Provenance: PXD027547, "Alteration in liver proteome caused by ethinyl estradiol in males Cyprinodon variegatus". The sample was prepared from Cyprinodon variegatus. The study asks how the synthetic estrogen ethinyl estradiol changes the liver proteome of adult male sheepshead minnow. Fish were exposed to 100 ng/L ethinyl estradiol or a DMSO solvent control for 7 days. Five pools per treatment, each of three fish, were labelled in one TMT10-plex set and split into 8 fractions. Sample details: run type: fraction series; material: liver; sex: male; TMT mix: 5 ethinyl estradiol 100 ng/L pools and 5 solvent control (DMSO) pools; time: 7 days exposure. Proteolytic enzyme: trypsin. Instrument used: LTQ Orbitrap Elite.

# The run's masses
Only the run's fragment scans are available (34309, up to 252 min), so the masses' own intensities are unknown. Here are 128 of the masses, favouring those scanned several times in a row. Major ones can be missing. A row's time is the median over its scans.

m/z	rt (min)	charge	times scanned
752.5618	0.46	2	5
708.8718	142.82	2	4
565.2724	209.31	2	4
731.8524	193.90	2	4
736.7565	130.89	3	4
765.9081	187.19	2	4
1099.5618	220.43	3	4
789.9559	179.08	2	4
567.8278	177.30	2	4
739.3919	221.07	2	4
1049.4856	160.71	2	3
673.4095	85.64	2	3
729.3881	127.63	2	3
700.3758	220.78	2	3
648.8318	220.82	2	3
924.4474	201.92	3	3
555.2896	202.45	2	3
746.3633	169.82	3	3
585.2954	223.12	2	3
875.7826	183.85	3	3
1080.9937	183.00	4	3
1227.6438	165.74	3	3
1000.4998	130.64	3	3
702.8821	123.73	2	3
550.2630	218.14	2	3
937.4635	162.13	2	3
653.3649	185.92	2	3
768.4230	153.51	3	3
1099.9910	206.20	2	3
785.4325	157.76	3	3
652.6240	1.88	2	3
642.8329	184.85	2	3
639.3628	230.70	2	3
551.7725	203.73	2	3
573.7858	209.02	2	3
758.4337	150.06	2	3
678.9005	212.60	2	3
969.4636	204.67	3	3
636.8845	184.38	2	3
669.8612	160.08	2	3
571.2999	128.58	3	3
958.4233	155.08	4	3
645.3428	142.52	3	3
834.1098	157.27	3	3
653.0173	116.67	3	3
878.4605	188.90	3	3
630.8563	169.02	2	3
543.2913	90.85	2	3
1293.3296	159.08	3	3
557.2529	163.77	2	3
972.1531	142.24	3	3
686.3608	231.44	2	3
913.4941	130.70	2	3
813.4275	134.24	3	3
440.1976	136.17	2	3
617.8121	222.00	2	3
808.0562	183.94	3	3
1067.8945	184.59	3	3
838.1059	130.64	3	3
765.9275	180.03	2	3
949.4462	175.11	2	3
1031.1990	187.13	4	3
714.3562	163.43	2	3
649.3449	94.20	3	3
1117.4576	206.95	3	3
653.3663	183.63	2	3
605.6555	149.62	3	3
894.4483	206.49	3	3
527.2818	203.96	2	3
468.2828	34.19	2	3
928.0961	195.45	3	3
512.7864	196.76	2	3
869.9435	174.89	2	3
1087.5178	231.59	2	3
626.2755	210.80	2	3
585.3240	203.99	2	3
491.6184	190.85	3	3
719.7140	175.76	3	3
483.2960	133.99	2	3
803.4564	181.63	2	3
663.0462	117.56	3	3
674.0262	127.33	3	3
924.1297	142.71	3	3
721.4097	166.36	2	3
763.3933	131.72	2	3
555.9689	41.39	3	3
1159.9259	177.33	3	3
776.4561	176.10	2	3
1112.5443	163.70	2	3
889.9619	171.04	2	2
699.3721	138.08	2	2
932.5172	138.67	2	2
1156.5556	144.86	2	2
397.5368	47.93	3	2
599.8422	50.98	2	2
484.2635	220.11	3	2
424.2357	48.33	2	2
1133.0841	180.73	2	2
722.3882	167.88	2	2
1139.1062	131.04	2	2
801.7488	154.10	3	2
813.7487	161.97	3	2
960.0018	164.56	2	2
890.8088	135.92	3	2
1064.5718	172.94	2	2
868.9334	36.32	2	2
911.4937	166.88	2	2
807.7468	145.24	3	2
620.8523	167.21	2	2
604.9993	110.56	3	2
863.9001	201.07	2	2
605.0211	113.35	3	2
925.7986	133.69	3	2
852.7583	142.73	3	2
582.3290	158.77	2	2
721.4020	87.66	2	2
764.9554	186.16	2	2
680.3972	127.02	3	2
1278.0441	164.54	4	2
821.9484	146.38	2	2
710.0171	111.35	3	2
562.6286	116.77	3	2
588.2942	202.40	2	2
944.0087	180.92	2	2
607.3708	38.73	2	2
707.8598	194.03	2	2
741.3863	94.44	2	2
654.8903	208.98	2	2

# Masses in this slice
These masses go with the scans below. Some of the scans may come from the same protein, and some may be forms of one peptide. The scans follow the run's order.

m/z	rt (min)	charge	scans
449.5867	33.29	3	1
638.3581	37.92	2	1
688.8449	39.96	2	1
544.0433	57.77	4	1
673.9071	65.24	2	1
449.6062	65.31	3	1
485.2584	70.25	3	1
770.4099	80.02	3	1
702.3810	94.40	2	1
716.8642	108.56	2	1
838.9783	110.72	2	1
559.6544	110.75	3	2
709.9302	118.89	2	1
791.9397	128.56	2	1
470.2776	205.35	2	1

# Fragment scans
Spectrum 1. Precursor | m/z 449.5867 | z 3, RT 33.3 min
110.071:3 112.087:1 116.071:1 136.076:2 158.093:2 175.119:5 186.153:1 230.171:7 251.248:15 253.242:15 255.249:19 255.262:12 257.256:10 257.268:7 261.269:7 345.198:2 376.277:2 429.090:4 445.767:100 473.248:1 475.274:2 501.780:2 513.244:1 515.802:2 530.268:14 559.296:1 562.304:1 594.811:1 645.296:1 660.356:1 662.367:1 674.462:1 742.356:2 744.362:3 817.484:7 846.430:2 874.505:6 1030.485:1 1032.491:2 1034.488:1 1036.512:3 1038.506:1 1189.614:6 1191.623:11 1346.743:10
Ion assignments:
175.12: y1
473.25: y5
530.27: y6
645.30: y7
501.78: y8++
345.20: b1
817.48: b3
874.51: b4
158.09: y1-NH3
513.24: y6-NH3
674.46: a2
1346.74: prec
112.09: Imm-R-NH3
230.17: tag ion
Likeliest peptide: (tmt)-DK(tmt)N(deam)GPSGGR
Chance of being right: 90%

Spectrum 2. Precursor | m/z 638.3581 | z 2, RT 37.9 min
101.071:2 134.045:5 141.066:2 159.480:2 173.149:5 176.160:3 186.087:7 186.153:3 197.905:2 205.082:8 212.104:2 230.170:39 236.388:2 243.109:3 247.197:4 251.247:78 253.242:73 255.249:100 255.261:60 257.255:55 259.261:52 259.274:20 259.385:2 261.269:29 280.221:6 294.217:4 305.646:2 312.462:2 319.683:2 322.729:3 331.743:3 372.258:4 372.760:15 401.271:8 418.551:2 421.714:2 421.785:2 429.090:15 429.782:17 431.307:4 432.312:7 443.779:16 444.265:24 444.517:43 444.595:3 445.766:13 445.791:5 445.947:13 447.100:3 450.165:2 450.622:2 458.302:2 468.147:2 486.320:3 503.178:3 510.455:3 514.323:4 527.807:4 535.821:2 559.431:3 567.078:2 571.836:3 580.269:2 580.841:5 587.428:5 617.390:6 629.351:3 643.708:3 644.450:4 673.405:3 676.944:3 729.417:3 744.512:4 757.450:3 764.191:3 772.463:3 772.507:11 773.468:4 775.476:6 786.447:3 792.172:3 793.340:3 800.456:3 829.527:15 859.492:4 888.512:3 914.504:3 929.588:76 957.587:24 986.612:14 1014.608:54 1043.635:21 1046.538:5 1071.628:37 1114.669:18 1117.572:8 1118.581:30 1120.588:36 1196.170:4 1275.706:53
Ion assignments:
134.05: y1
205.08: y2
587.43: b1
644.45: b2
772.51: b3
829.53: b4
443.78: b5++
957.59: b6
1014.61: b7
1071.63: b8
571.84: b9++
527.81: b8-NH3++
559.43: a1
744.51: a3
929.59: a6
986.61: a7
1043.64: a8
629.35: prec-H2O++
1275.71: prec
101.07: Imm-Q
230.17: tag ion
Likeliest peptide: (tmt)-K(tmt)GQGGAGGAD
Chance of being right: 99%

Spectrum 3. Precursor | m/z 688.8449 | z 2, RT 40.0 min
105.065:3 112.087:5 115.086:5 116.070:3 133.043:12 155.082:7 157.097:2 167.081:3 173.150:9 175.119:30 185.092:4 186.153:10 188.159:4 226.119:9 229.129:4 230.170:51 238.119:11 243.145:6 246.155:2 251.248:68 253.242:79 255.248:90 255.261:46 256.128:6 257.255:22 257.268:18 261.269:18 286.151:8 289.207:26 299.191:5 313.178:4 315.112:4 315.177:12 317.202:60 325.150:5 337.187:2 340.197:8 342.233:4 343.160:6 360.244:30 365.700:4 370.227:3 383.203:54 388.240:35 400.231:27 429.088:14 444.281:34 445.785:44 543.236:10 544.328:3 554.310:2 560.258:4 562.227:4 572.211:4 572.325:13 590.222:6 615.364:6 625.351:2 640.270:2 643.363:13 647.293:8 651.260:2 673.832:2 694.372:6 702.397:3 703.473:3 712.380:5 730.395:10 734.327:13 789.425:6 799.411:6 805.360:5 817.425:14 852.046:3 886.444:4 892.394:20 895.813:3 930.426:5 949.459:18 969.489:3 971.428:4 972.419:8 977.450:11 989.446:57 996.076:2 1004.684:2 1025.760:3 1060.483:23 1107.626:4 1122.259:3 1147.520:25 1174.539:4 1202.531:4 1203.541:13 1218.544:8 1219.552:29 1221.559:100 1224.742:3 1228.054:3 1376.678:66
Ion assignments:
175.12: y1
246.16: y2
400.23: y4
560.26: y5
647.29: y6
734.33: y7
805.36: y8
892.39: y9
989.45: y10
1060.48: y11
317.20: b1
388.24: b2
572.33: b4
643.36: b5
730.40: b6
817.43: b7
977.45: b8
229.13: y2-NH3
286.15: y3-NH3
383.20: y4-NH3
543.24: y5-NH3
971.43: y10-H2O
972.42: y10-NH3
370.23: b2-H2O
554.31: b4-H2O
625.35: b5-H2O
712.38: b6-H2O
799.41: b7-H2O
289.21: a1
360.24: a2
544.33: a4
615.36: a5
702.40: a6
789.43: a7
949.46: a8
1376.68: prec
226.12: int(PGA)
238.12: int(APS-H2O)
256.13: int(APS)
315.11: int(C(cam)PG)
343.16: int(PSAS)
590.22: int(PSASSC(cam))
112.09: Imm-R-NH3
133.04: Imm-C(cam)
230.17: tag ion
Likeliest peptide: (tmt)-SAPSASSC(cam)PGAR
Chance of being right: 99%

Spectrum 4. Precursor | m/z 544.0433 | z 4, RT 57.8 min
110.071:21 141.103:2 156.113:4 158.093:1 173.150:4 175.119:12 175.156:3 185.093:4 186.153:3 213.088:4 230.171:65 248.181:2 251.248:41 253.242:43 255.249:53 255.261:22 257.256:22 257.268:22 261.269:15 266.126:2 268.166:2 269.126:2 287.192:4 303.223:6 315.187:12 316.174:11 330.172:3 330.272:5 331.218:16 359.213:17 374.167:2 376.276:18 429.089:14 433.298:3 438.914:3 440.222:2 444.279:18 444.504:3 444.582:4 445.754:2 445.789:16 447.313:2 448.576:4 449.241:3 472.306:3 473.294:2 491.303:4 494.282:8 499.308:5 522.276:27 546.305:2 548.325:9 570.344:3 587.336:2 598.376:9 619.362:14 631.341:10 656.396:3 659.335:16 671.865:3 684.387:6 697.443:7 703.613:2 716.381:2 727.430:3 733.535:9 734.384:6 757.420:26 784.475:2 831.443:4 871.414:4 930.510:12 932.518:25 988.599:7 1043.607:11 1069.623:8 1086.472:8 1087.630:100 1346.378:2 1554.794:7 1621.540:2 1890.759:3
Ion assignments:
376.28: y1
491.30: y2
548.33: y3
619.36: y4
734.38: y5
831.44: y6
359.21: b1
522.28: b2
659.34: b3
330.17: b3++
871.41: b5
671.87: b7++
1554.79: b9
473.29: y2-H2O
716.38: y5-H2O
331.22: a1
494.28: a2
631.34: a3
570.34: int(PDK(tmt))
587.34: int(DK(tmt)N)
684.39: int(PDK(tmt)N)
110.07: Imm-H
230.17: tag ion
Likeliest peptide: (tmt)-EYHPDK(tmt)NPDAGDK(tmt)
Chance of being right: 99%

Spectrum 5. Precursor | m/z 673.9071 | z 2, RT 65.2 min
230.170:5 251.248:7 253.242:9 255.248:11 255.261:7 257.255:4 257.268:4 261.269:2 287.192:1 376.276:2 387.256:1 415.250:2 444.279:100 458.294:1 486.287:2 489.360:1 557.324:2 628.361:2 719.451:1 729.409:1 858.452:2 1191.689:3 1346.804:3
Ion assignments:
376.28: y1
489.36: y2
719.45: y4
287.19: b1
415.25: b2
486.29: b3
557.32: b4
628.36: b5
729.41: b6
858.45: b7
387.26: a2
458.29: a3
1346.80: prec
230.17: tag ion
Likeliest peptide: (tmt)-GQAAATEIK(tmt)
Chance of being right: 90%

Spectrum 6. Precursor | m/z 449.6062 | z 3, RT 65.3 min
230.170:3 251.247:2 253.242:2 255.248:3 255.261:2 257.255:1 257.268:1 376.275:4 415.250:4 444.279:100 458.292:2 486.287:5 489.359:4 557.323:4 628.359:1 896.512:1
Same neutral mass as scan 5, in a different charge state and at about the same time. The peaks in common include that scan's b2, b3, b4, b5, y1 and y2.
Ion assignments:
376.28: y1
489.36: y2
415.25: b2
486.29: b3
557.32: b4
628.36: b5
458.29: a3
230.17: tag ion
Likeliest peptide: (tmt)-GQAAATEIK(tmt)
Chance of being right: 99%

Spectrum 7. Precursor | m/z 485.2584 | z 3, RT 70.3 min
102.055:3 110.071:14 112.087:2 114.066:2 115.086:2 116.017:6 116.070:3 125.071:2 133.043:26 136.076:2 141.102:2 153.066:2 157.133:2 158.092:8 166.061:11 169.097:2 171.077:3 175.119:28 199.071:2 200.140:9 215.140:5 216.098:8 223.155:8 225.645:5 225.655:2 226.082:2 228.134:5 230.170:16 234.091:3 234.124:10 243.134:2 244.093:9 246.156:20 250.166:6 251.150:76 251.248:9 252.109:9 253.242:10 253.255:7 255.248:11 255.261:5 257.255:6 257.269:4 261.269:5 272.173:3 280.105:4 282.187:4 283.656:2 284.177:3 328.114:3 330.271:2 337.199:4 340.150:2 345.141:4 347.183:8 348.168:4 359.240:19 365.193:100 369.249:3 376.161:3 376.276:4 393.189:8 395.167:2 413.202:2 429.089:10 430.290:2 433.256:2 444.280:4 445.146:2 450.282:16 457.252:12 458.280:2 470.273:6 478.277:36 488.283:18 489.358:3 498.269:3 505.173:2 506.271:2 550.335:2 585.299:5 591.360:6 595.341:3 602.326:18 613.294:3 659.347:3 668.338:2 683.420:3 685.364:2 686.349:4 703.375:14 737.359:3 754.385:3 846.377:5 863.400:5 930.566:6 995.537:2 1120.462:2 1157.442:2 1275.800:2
Ion assignments:
175.12: y1
246.16: y2
359.24: y3
488.28: y4
602.33: y5
703.38: y6
863.40: y7
251.15: b2
365.19: b3
478.28: b4
591.36: b5
158.09: y1-NH3
470.27: y4-H2O
585.30: y5-NH3
685.36: y6-H2O
686.35: y6-NH3
846.38: y7-NH3
347.18: b3-H2O
348.17: b3-NH3
223.16: a2
337.20: a3
450.28: a4
200.14: int(NI-CO)
215.14: int(EL-CO)
216.10: int(TN)
226.08: int(NE-H2O)
228.13: int(NI)
243.13: int(EL)
244.09: int(NE)
252.11: int(HN)
345.14: int(TNE)
505.17: int(C(cam)TNE)
102.06: Imm-E
110.07: Imm-H
112.09: Imm-R-NH3
133.04: Imm-C(cam)
Likeliest peptide: LHNIIC(cam)TNELAR
Chance of being right: 99%

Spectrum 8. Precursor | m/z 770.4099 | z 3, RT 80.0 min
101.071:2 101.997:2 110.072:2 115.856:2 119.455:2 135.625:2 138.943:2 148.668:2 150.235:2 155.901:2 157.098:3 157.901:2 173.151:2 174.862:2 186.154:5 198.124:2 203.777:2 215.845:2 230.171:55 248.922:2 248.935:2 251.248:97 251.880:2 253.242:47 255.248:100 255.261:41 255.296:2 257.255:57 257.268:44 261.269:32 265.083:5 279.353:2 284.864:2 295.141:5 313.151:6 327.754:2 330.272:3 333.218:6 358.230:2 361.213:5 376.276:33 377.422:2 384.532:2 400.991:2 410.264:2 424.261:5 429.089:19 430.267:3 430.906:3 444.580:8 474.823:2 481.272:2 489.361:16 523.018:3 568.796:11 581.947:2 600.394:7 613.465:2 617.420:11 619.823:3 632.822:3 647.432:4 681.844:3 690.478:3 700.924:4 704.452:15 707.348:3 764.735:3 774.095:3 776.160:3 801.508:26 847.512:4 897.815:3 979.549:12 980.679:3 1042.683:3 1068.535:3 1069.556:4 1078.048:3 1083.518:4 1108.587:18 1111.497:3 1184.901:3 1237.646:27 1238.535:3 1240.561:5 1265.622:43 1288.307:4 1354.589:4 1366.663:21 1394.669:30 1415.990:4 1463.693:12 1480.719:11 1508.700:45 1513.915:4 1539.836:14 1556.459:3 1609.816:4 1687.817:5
Ion assignments:
376.28: y1
489.36: y2
617.42: y3
704.45: y4
801.51: y5
361.21: b1
847.51: b3
424.26: b3++
568.80: b5++
1265.62: b6
1394.67: b7
1508.70: b8
600.39: y3-NH3
333.22: a1
690.48: a2
1480.72: a8
764.74: prec-NH3+++
295.14: int(PSQ-H2O)
313.15: int(PSQ)
101.07: Imm-Q
230.17: tag ion
Likeliest peptide: (tmt)-MK(tmt)EC(cam)EEENPSQLK(tmt)
Chance of being right: 99%

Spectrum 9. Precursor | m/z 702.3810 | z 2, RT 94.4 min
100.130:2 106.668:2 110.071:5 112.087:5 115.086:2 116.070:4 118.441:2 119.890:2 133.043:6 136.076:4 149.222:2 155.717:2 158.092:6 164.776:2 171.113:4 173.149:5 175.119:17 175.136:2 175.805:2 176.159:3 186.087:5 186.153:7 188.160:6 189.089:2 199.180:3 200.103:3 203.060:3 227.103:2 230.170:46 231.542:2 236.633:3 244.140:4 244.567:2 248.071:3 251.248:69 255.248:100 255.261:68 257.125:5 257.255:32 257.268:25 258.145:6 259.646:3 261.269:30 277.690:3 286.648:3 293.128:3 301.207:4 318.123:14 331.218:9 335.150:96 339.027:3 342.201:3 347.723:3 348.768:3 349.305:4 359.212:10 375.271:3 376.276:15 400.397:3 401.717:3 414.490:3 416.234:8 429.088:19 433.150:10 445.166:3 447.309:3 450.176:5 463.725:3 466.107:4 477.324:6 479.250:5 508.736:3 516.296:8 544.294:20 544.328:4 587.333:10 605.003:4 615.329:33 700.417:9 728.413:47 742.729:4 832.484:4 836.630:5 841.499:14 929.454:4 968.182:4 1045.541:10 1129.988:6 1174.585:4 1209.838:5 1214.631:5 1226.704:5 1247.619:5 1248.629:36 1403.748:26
Ion assignments:
175.12: y1
335.15: y2
450.18: y3
1045.54: y9
359.21: b1
416.23: b2
544.29: b3
615.33: b4
728.41: b5
841.50: b6
158.09: y1-NH3
318.12: y2-NH3
433.15: y3-NH3
331.22: a1
516.30: a3
587.33: a4
700.42: a5
1403.75: prec
257.13: int(GQA)
342.20: int(LID)
112.09: Imm-R-NH3
133.04: Imm-C(cam)
230.17: tag ion
Likeliest peptide: (tmt)-EGQALLIDC(cam)R
Chance of being right: 99%

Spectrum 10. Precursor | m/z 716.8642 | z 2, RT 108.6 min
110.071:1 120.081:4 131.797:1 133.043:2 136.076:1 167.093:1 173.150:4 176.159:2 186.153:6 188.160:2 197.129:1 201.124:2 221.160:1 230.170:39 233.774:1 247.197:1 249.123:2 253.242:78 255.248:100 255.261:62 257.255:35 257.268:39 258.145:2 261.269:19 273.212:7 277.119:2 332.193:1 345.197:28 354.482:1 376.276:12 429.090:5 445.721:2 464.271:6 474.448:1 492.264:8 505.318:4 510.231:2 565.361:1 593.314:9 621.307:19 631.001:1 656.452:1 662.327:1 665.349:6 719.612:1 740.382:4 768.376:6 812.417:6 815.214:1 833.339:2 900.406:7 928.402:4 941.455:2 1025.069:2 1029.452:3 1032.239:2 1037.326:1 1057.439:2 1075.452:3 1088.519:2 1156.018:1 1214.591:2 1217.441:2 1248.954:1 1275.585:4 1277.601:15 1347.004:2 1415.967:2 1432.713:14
Ion assignments:
376.28: y1
505.32: y2
665.35: y3
812.42: y4
941.46: y5
1088.52: y6
345.20: b1
492.26: b2
621.31: b3
768.38: b4
928.40: b5
1057.44: b6
464.27: a2
593.31: a3
740.38: a4
900.41: a5
1029.45: a6
1432.71: prec
120.08: Imm-F
133.04: Imm-C(cam)
230.17: tag ion
Likeliest peptide: (tmt)-DFEFC(cam)EK(tmt)
Chance of being right: 99%

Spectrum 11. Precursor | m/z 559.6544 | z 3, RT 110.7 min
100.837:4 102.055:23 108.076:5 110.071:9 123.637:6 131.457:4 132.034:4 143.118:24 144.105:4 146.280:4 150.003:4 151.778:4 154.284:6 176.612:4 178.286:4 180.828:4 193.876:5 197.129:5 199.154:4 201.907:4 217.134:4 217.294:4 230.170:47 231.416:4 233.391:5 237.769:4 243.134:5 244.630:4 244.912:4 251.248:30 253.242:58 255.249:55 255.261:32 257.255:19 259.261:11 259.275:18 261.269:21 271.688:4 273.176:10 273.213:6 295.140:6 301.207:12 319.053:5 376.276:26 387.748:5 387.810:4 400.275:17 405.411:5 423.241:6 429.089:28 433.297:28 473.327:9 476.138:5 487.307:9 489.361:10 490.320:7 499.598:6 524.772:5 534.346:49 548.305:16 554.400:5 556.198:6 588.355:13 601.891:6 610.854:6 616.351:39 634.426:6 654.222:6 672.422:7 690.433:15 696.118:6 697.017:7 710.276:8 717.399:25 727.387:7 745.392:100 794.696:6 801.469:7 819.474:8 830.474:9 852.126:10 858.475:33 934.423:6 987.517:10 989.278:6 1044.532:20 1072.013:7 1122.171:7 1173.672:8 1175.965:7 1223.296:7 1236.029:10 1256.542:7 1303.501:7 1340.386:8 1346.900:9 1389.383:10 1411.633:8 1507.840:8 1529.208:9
Ion assignments:
376.28: y1
433.30: y2
534.35: y3
690.43: y5
819.47: y6
301.21: b1
400.28: b2
487.31: b3
616.35: b4
745.39: b5
858.48: b6
987.52: b7
1044.53: b8
672.42: y5-H2O
801.47: y6-H2O
727.39: b5-H2O
273.21: a1
588.36: a4
717.40: a5
102.06: Imm-E
230.17: tag ion
Likeliest peptide: (tmt)-AVSEELEGVTGK(tmt)
Chance of being right: 99%

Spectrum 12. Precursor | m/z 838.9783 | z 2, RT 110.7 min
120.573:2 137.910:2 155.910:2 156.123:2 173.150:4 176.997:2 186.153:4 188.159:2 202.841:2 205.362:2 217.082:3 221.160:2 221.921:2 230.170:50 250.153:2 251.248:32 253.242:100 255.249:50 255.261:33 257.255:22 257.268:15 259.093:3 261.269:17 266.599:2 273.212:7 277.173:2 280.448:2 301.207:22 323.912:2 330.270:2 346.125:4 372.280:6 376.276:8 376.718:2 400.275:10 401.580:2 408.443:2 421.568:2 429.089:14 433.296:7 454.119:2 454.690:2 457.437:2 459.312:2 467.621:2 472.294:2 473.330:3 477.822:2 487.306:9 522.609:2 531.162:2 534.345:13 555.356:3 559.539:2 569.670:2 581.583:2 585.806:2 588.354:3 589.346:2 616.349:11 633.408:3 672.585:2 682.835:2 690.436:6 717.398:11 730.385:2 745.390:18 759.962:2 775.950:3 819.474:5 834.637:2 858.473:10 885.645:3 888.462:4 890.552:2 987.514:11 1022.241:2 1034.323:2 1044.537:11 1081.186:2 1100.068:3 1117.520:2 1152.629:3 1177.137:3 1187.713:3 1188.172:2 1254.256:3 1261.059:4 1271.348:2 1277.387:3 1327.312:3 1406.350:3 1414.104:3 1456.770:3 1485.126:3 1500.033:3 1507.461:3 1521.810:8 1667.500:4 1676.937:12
Same neutral mass as scan 11, at another charge and at about the same time. Recurring here: scan 11's b6, b7, b8, y1, y2, y3, y5 and y6.
Ion assignments:
376.28: y1
433.30: y2
534.35: y3
633.41: y4
690.44: y5
819.47: y6
301.21: b1
400.28: b2
487.31: b3
616.35: b4
745.39: b5
858.47: b6
987.51: b7
1044.54: b8
273.21: a1
372.28: a2
459.31: a3
588.35: a4
717.40: a5
1676.94: prec
346.13: int(SEE)
230.17: tag ion
Likeliest peptide: (tmt)-AVSEELEGVTGK(tmt)
Chance of being right: 99%

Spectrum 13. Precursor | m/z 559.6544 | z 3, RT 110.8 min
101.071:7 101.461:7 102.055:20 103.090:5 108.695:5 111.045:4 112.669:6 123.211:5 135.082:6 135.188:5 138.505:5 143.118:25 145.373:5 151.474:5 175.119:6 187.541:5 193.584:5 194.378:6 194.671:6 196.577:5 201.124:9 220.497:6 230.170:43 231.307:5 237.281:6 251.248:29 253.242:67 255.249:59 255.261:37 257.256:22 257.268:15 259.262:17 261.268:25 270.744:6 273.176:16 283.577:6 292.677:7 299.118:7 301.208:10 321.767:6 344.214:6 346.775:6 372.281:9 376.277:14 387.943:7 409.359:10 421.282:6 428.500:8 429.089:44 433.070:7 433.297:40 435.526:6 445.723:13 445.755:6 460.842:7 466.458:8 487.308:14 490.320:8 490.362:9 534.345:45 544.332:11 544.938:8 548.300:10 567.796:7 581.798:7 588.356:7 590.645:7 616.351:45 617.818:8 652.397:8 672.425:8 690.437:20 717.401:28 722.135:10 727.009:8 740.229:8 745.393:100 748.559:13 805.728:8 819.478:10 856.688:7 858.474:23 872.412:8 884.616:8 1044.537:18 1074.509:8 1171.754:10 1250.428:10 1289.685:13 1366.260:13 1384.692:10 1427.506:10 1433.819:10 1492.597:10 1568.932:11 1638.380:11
Same precursor as scan 11 and at about the same time. Shared peaks include that scan's b5, b6, b8, y1, y2, y3, y5 and y6.
Ion assignments:
376.28: y1
433.30: y2
534.35: y3
690.44: y5
819.48: y6
301.21: b1
487.31: b3
616.35: b4
745.39: b5
858.47: b6
1044.54: b8
672.43: y5-H2O
372.28: a2
588.36: a4
717.40: a5
102.06: Imm-E
230.17: tag ion
Likeliest peptide: (tmt)-AVSEELEGVTGK(tmt)
Chance of being right: 99%

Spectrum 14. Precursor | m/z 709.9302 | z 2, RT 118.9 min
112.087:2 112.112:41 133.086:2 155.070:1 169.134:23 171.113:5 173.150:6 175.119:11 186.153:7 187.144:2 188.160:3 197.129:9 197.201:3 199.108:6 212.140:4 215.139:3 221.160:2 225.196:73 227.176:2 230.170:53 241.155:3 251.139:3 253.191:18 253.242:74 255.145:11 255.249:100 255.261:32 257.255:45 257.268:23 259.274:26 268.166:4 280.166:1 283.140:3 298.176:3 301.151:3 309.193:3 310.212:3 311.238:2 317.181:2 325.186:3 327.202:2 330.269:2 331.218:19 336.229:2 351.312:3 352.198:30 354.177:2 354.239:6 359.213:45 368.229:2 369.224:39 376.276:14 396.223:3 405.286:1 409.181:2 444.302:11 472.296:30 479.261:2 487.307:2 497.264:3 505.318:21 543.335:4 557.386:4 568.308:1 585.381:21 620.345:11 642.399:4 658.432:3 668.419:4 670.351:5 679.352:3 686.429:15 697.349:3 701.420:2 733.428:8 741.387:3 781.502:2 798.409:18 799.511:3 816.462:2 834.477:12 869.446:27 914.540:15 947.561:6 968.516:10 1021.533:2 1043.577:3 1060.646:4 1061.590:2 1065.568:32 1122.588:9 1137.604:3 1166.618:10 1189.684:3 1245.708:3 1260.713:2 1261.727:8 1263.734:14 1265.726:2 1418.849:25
Ion assignments:
376.28: y1
505.32: y2
620.35: y3
733.43: y4
834.48: y5
947.56: y6
1060.65: y7
359.21: b1
472.30: b2
585.38: b3
686.43: b4
799.51: b5
914.54: b6
1043.58: b7
487.31: y2-H2O
816.46: y5-H2O
668.42: b4-H2O
781.50: b5-H2O
331.22: a1
444.30: a2
557.39: a3
658.43: a4
701.42: prec-NH3++
1418.85: prec
230.17: tag ion
Likeliest peptide: (tmt)-ELLTLDEK(tmt)
Chance of being right: 99%

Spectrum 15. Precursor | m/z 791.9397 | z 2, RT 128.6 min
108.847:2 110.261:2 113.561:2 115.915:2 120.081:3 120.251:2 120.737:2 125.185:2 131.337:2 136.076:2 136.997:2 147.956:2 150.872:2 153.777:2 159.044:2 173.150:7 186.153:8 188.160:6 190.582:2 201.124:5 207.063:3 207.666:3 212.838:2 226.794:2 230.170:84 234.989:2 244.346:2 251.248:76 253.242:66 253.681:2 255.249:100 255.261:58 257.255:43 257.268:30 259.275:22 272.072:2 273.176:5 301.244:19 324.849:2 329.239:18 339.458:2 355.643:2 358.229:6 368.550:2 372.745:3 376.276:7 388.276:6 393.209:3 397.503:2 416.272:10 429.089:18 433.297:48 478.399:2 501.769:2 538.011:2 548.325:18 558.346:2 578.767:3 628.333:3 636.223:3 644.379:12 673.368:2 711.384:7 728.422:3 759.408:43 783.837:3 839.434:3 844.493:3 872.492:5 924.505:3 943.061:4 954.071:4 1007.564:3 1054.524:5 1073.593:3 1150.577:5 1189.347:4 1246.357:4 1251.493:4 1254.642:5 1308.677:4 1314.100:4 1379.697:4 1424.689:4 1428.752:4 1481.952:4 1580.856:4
Ion assignments:
376.28: y1
433.30: y2
548.33: y3
711.38: y4
1054.52: y7
1254.64: y9
329.24: b1
416.27: b2
644.38: b4
759.41: b5
872.49: b6
1150.58: b8
301.24: a1
388.28: a2
844.49: a6
136.08: Imm-Y
230.17: tag ion
Likeliest peptide: (tmt)-VSLDDLYN(deam)GK(tmt)
Chance of being right: 99%

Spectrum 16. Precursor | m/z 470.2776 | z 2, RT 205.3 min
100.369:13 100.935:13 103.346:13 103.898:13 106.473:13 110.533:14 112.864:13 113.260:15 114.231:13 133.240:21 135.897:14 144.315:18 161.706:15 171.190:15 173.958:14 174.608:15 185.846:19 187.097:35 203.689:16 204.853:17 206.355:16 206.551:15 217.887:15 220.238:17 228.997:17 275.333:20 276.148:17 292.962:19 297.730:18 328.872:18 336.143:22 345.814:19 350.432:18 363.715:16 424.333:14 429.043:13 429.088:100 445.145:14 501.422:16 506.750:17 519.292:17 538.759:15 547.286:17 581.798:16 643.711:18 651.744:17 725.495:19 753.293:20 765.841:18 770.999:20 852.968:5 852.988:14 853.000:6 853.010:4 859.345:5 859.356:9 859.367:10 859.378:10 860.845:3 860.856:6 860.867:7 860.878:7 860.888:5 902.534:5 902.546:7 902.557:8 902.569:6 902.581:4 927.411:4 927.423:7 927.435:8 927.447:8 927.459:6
Ion assignments: none
Likeliest peptide: no reliable match

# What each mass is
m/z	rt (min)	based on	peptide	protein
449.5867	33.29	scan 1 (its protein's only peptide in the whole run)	(tmt)-DK(tmt)N(deam)GPSGGR	small monomeric GTPase (A0A3Q2CZK9) (rests on one peptide)
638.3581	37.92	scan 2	(tmt)-K(tmt)GQGGAGGAD	Small ribosomal subunit protein uS4 (A0A3Q2FMP9)
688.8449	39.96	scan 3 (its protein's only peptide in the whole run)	(tmt)-SAPSASSC(cam)PGAR	Fetuin-B-like (A0A3Q2FZK1) (rests on one peptide)
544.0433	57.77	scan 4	(tmt)-EYHPDK(tmt)NPDAGDK(tmt)	DNAJA2 (or a close relative)
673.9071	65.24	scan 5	(tmt)-GQAAATEIK(tmt)	Zgc:64106 (A0A3Q2EBU8)
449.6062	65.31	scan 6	(tmt)-GQAAATEIK(tmt)	Zgc:64106 (A0A3Q2EBU8)
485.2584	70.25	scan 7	LHNIIC(cam)TNELAR	Zgc:64106 (A0A3Q2EBU8)
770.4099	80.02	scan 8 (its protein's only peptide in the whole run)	(tmt)-MK(tmt)EC(cam)EEENPSQLK(tmt)	Solute carrier family 43 member 1 (A0A3Q2FF47) (rests on one peptide)
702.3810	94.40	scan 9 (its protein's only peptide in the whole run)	(tmt)-EGQALLIDC(cam)R	Galactokinase (A0A3Q2GA27) (rests on one peptide)
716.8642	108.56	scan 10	(tmt)-DFEFC(cam)EK(tmt)	Zgc:64106 (A0A3Q2EBU8)
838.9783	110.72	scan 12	(tmt)-AVSEELEGVTGK(tmt)	Zgc:64106 (A0A3Q2EBU8)
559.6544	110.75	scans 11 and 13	(tmt)-AVSEELEGVTGK(tmt)	Zgc:64106 (A0A3Q2EBU8)
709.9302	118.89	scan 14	(tmt)-ELLTLDEK(tmt)	Small ribosomal subunit protein uS4 (A0A3Q2FMP9)
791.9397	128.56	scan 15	(tmt)-VSLDDLYN(deam)GK(tmt)	DNAJA2
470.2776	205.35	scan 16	unlabelled	-

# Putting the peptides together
- Scans 2 and 14: 2 peptides of Small ribosomal subunit protein uS4 (A0A3Q2FMP9). These scans cover residues 59-66 and 180-189 of its 194 residues.
- Scans 4 and 15: 2 peptides of DnaJ homolog subfamily A member 2 (DNAJA2, A0A3Q2C745). These scans cover residues 34-46 and 124-133 of its 413 residues. 1 of the peptides could also come from a close relative.
- Scans 5, 6, 7, 10, 11, 12 and 13: 4 peptides of Zgc:64106 (A0A3Q2EBU8). These scans cover residues 79-87, 209-220, 275-286 and 310-316 of its 321 residues.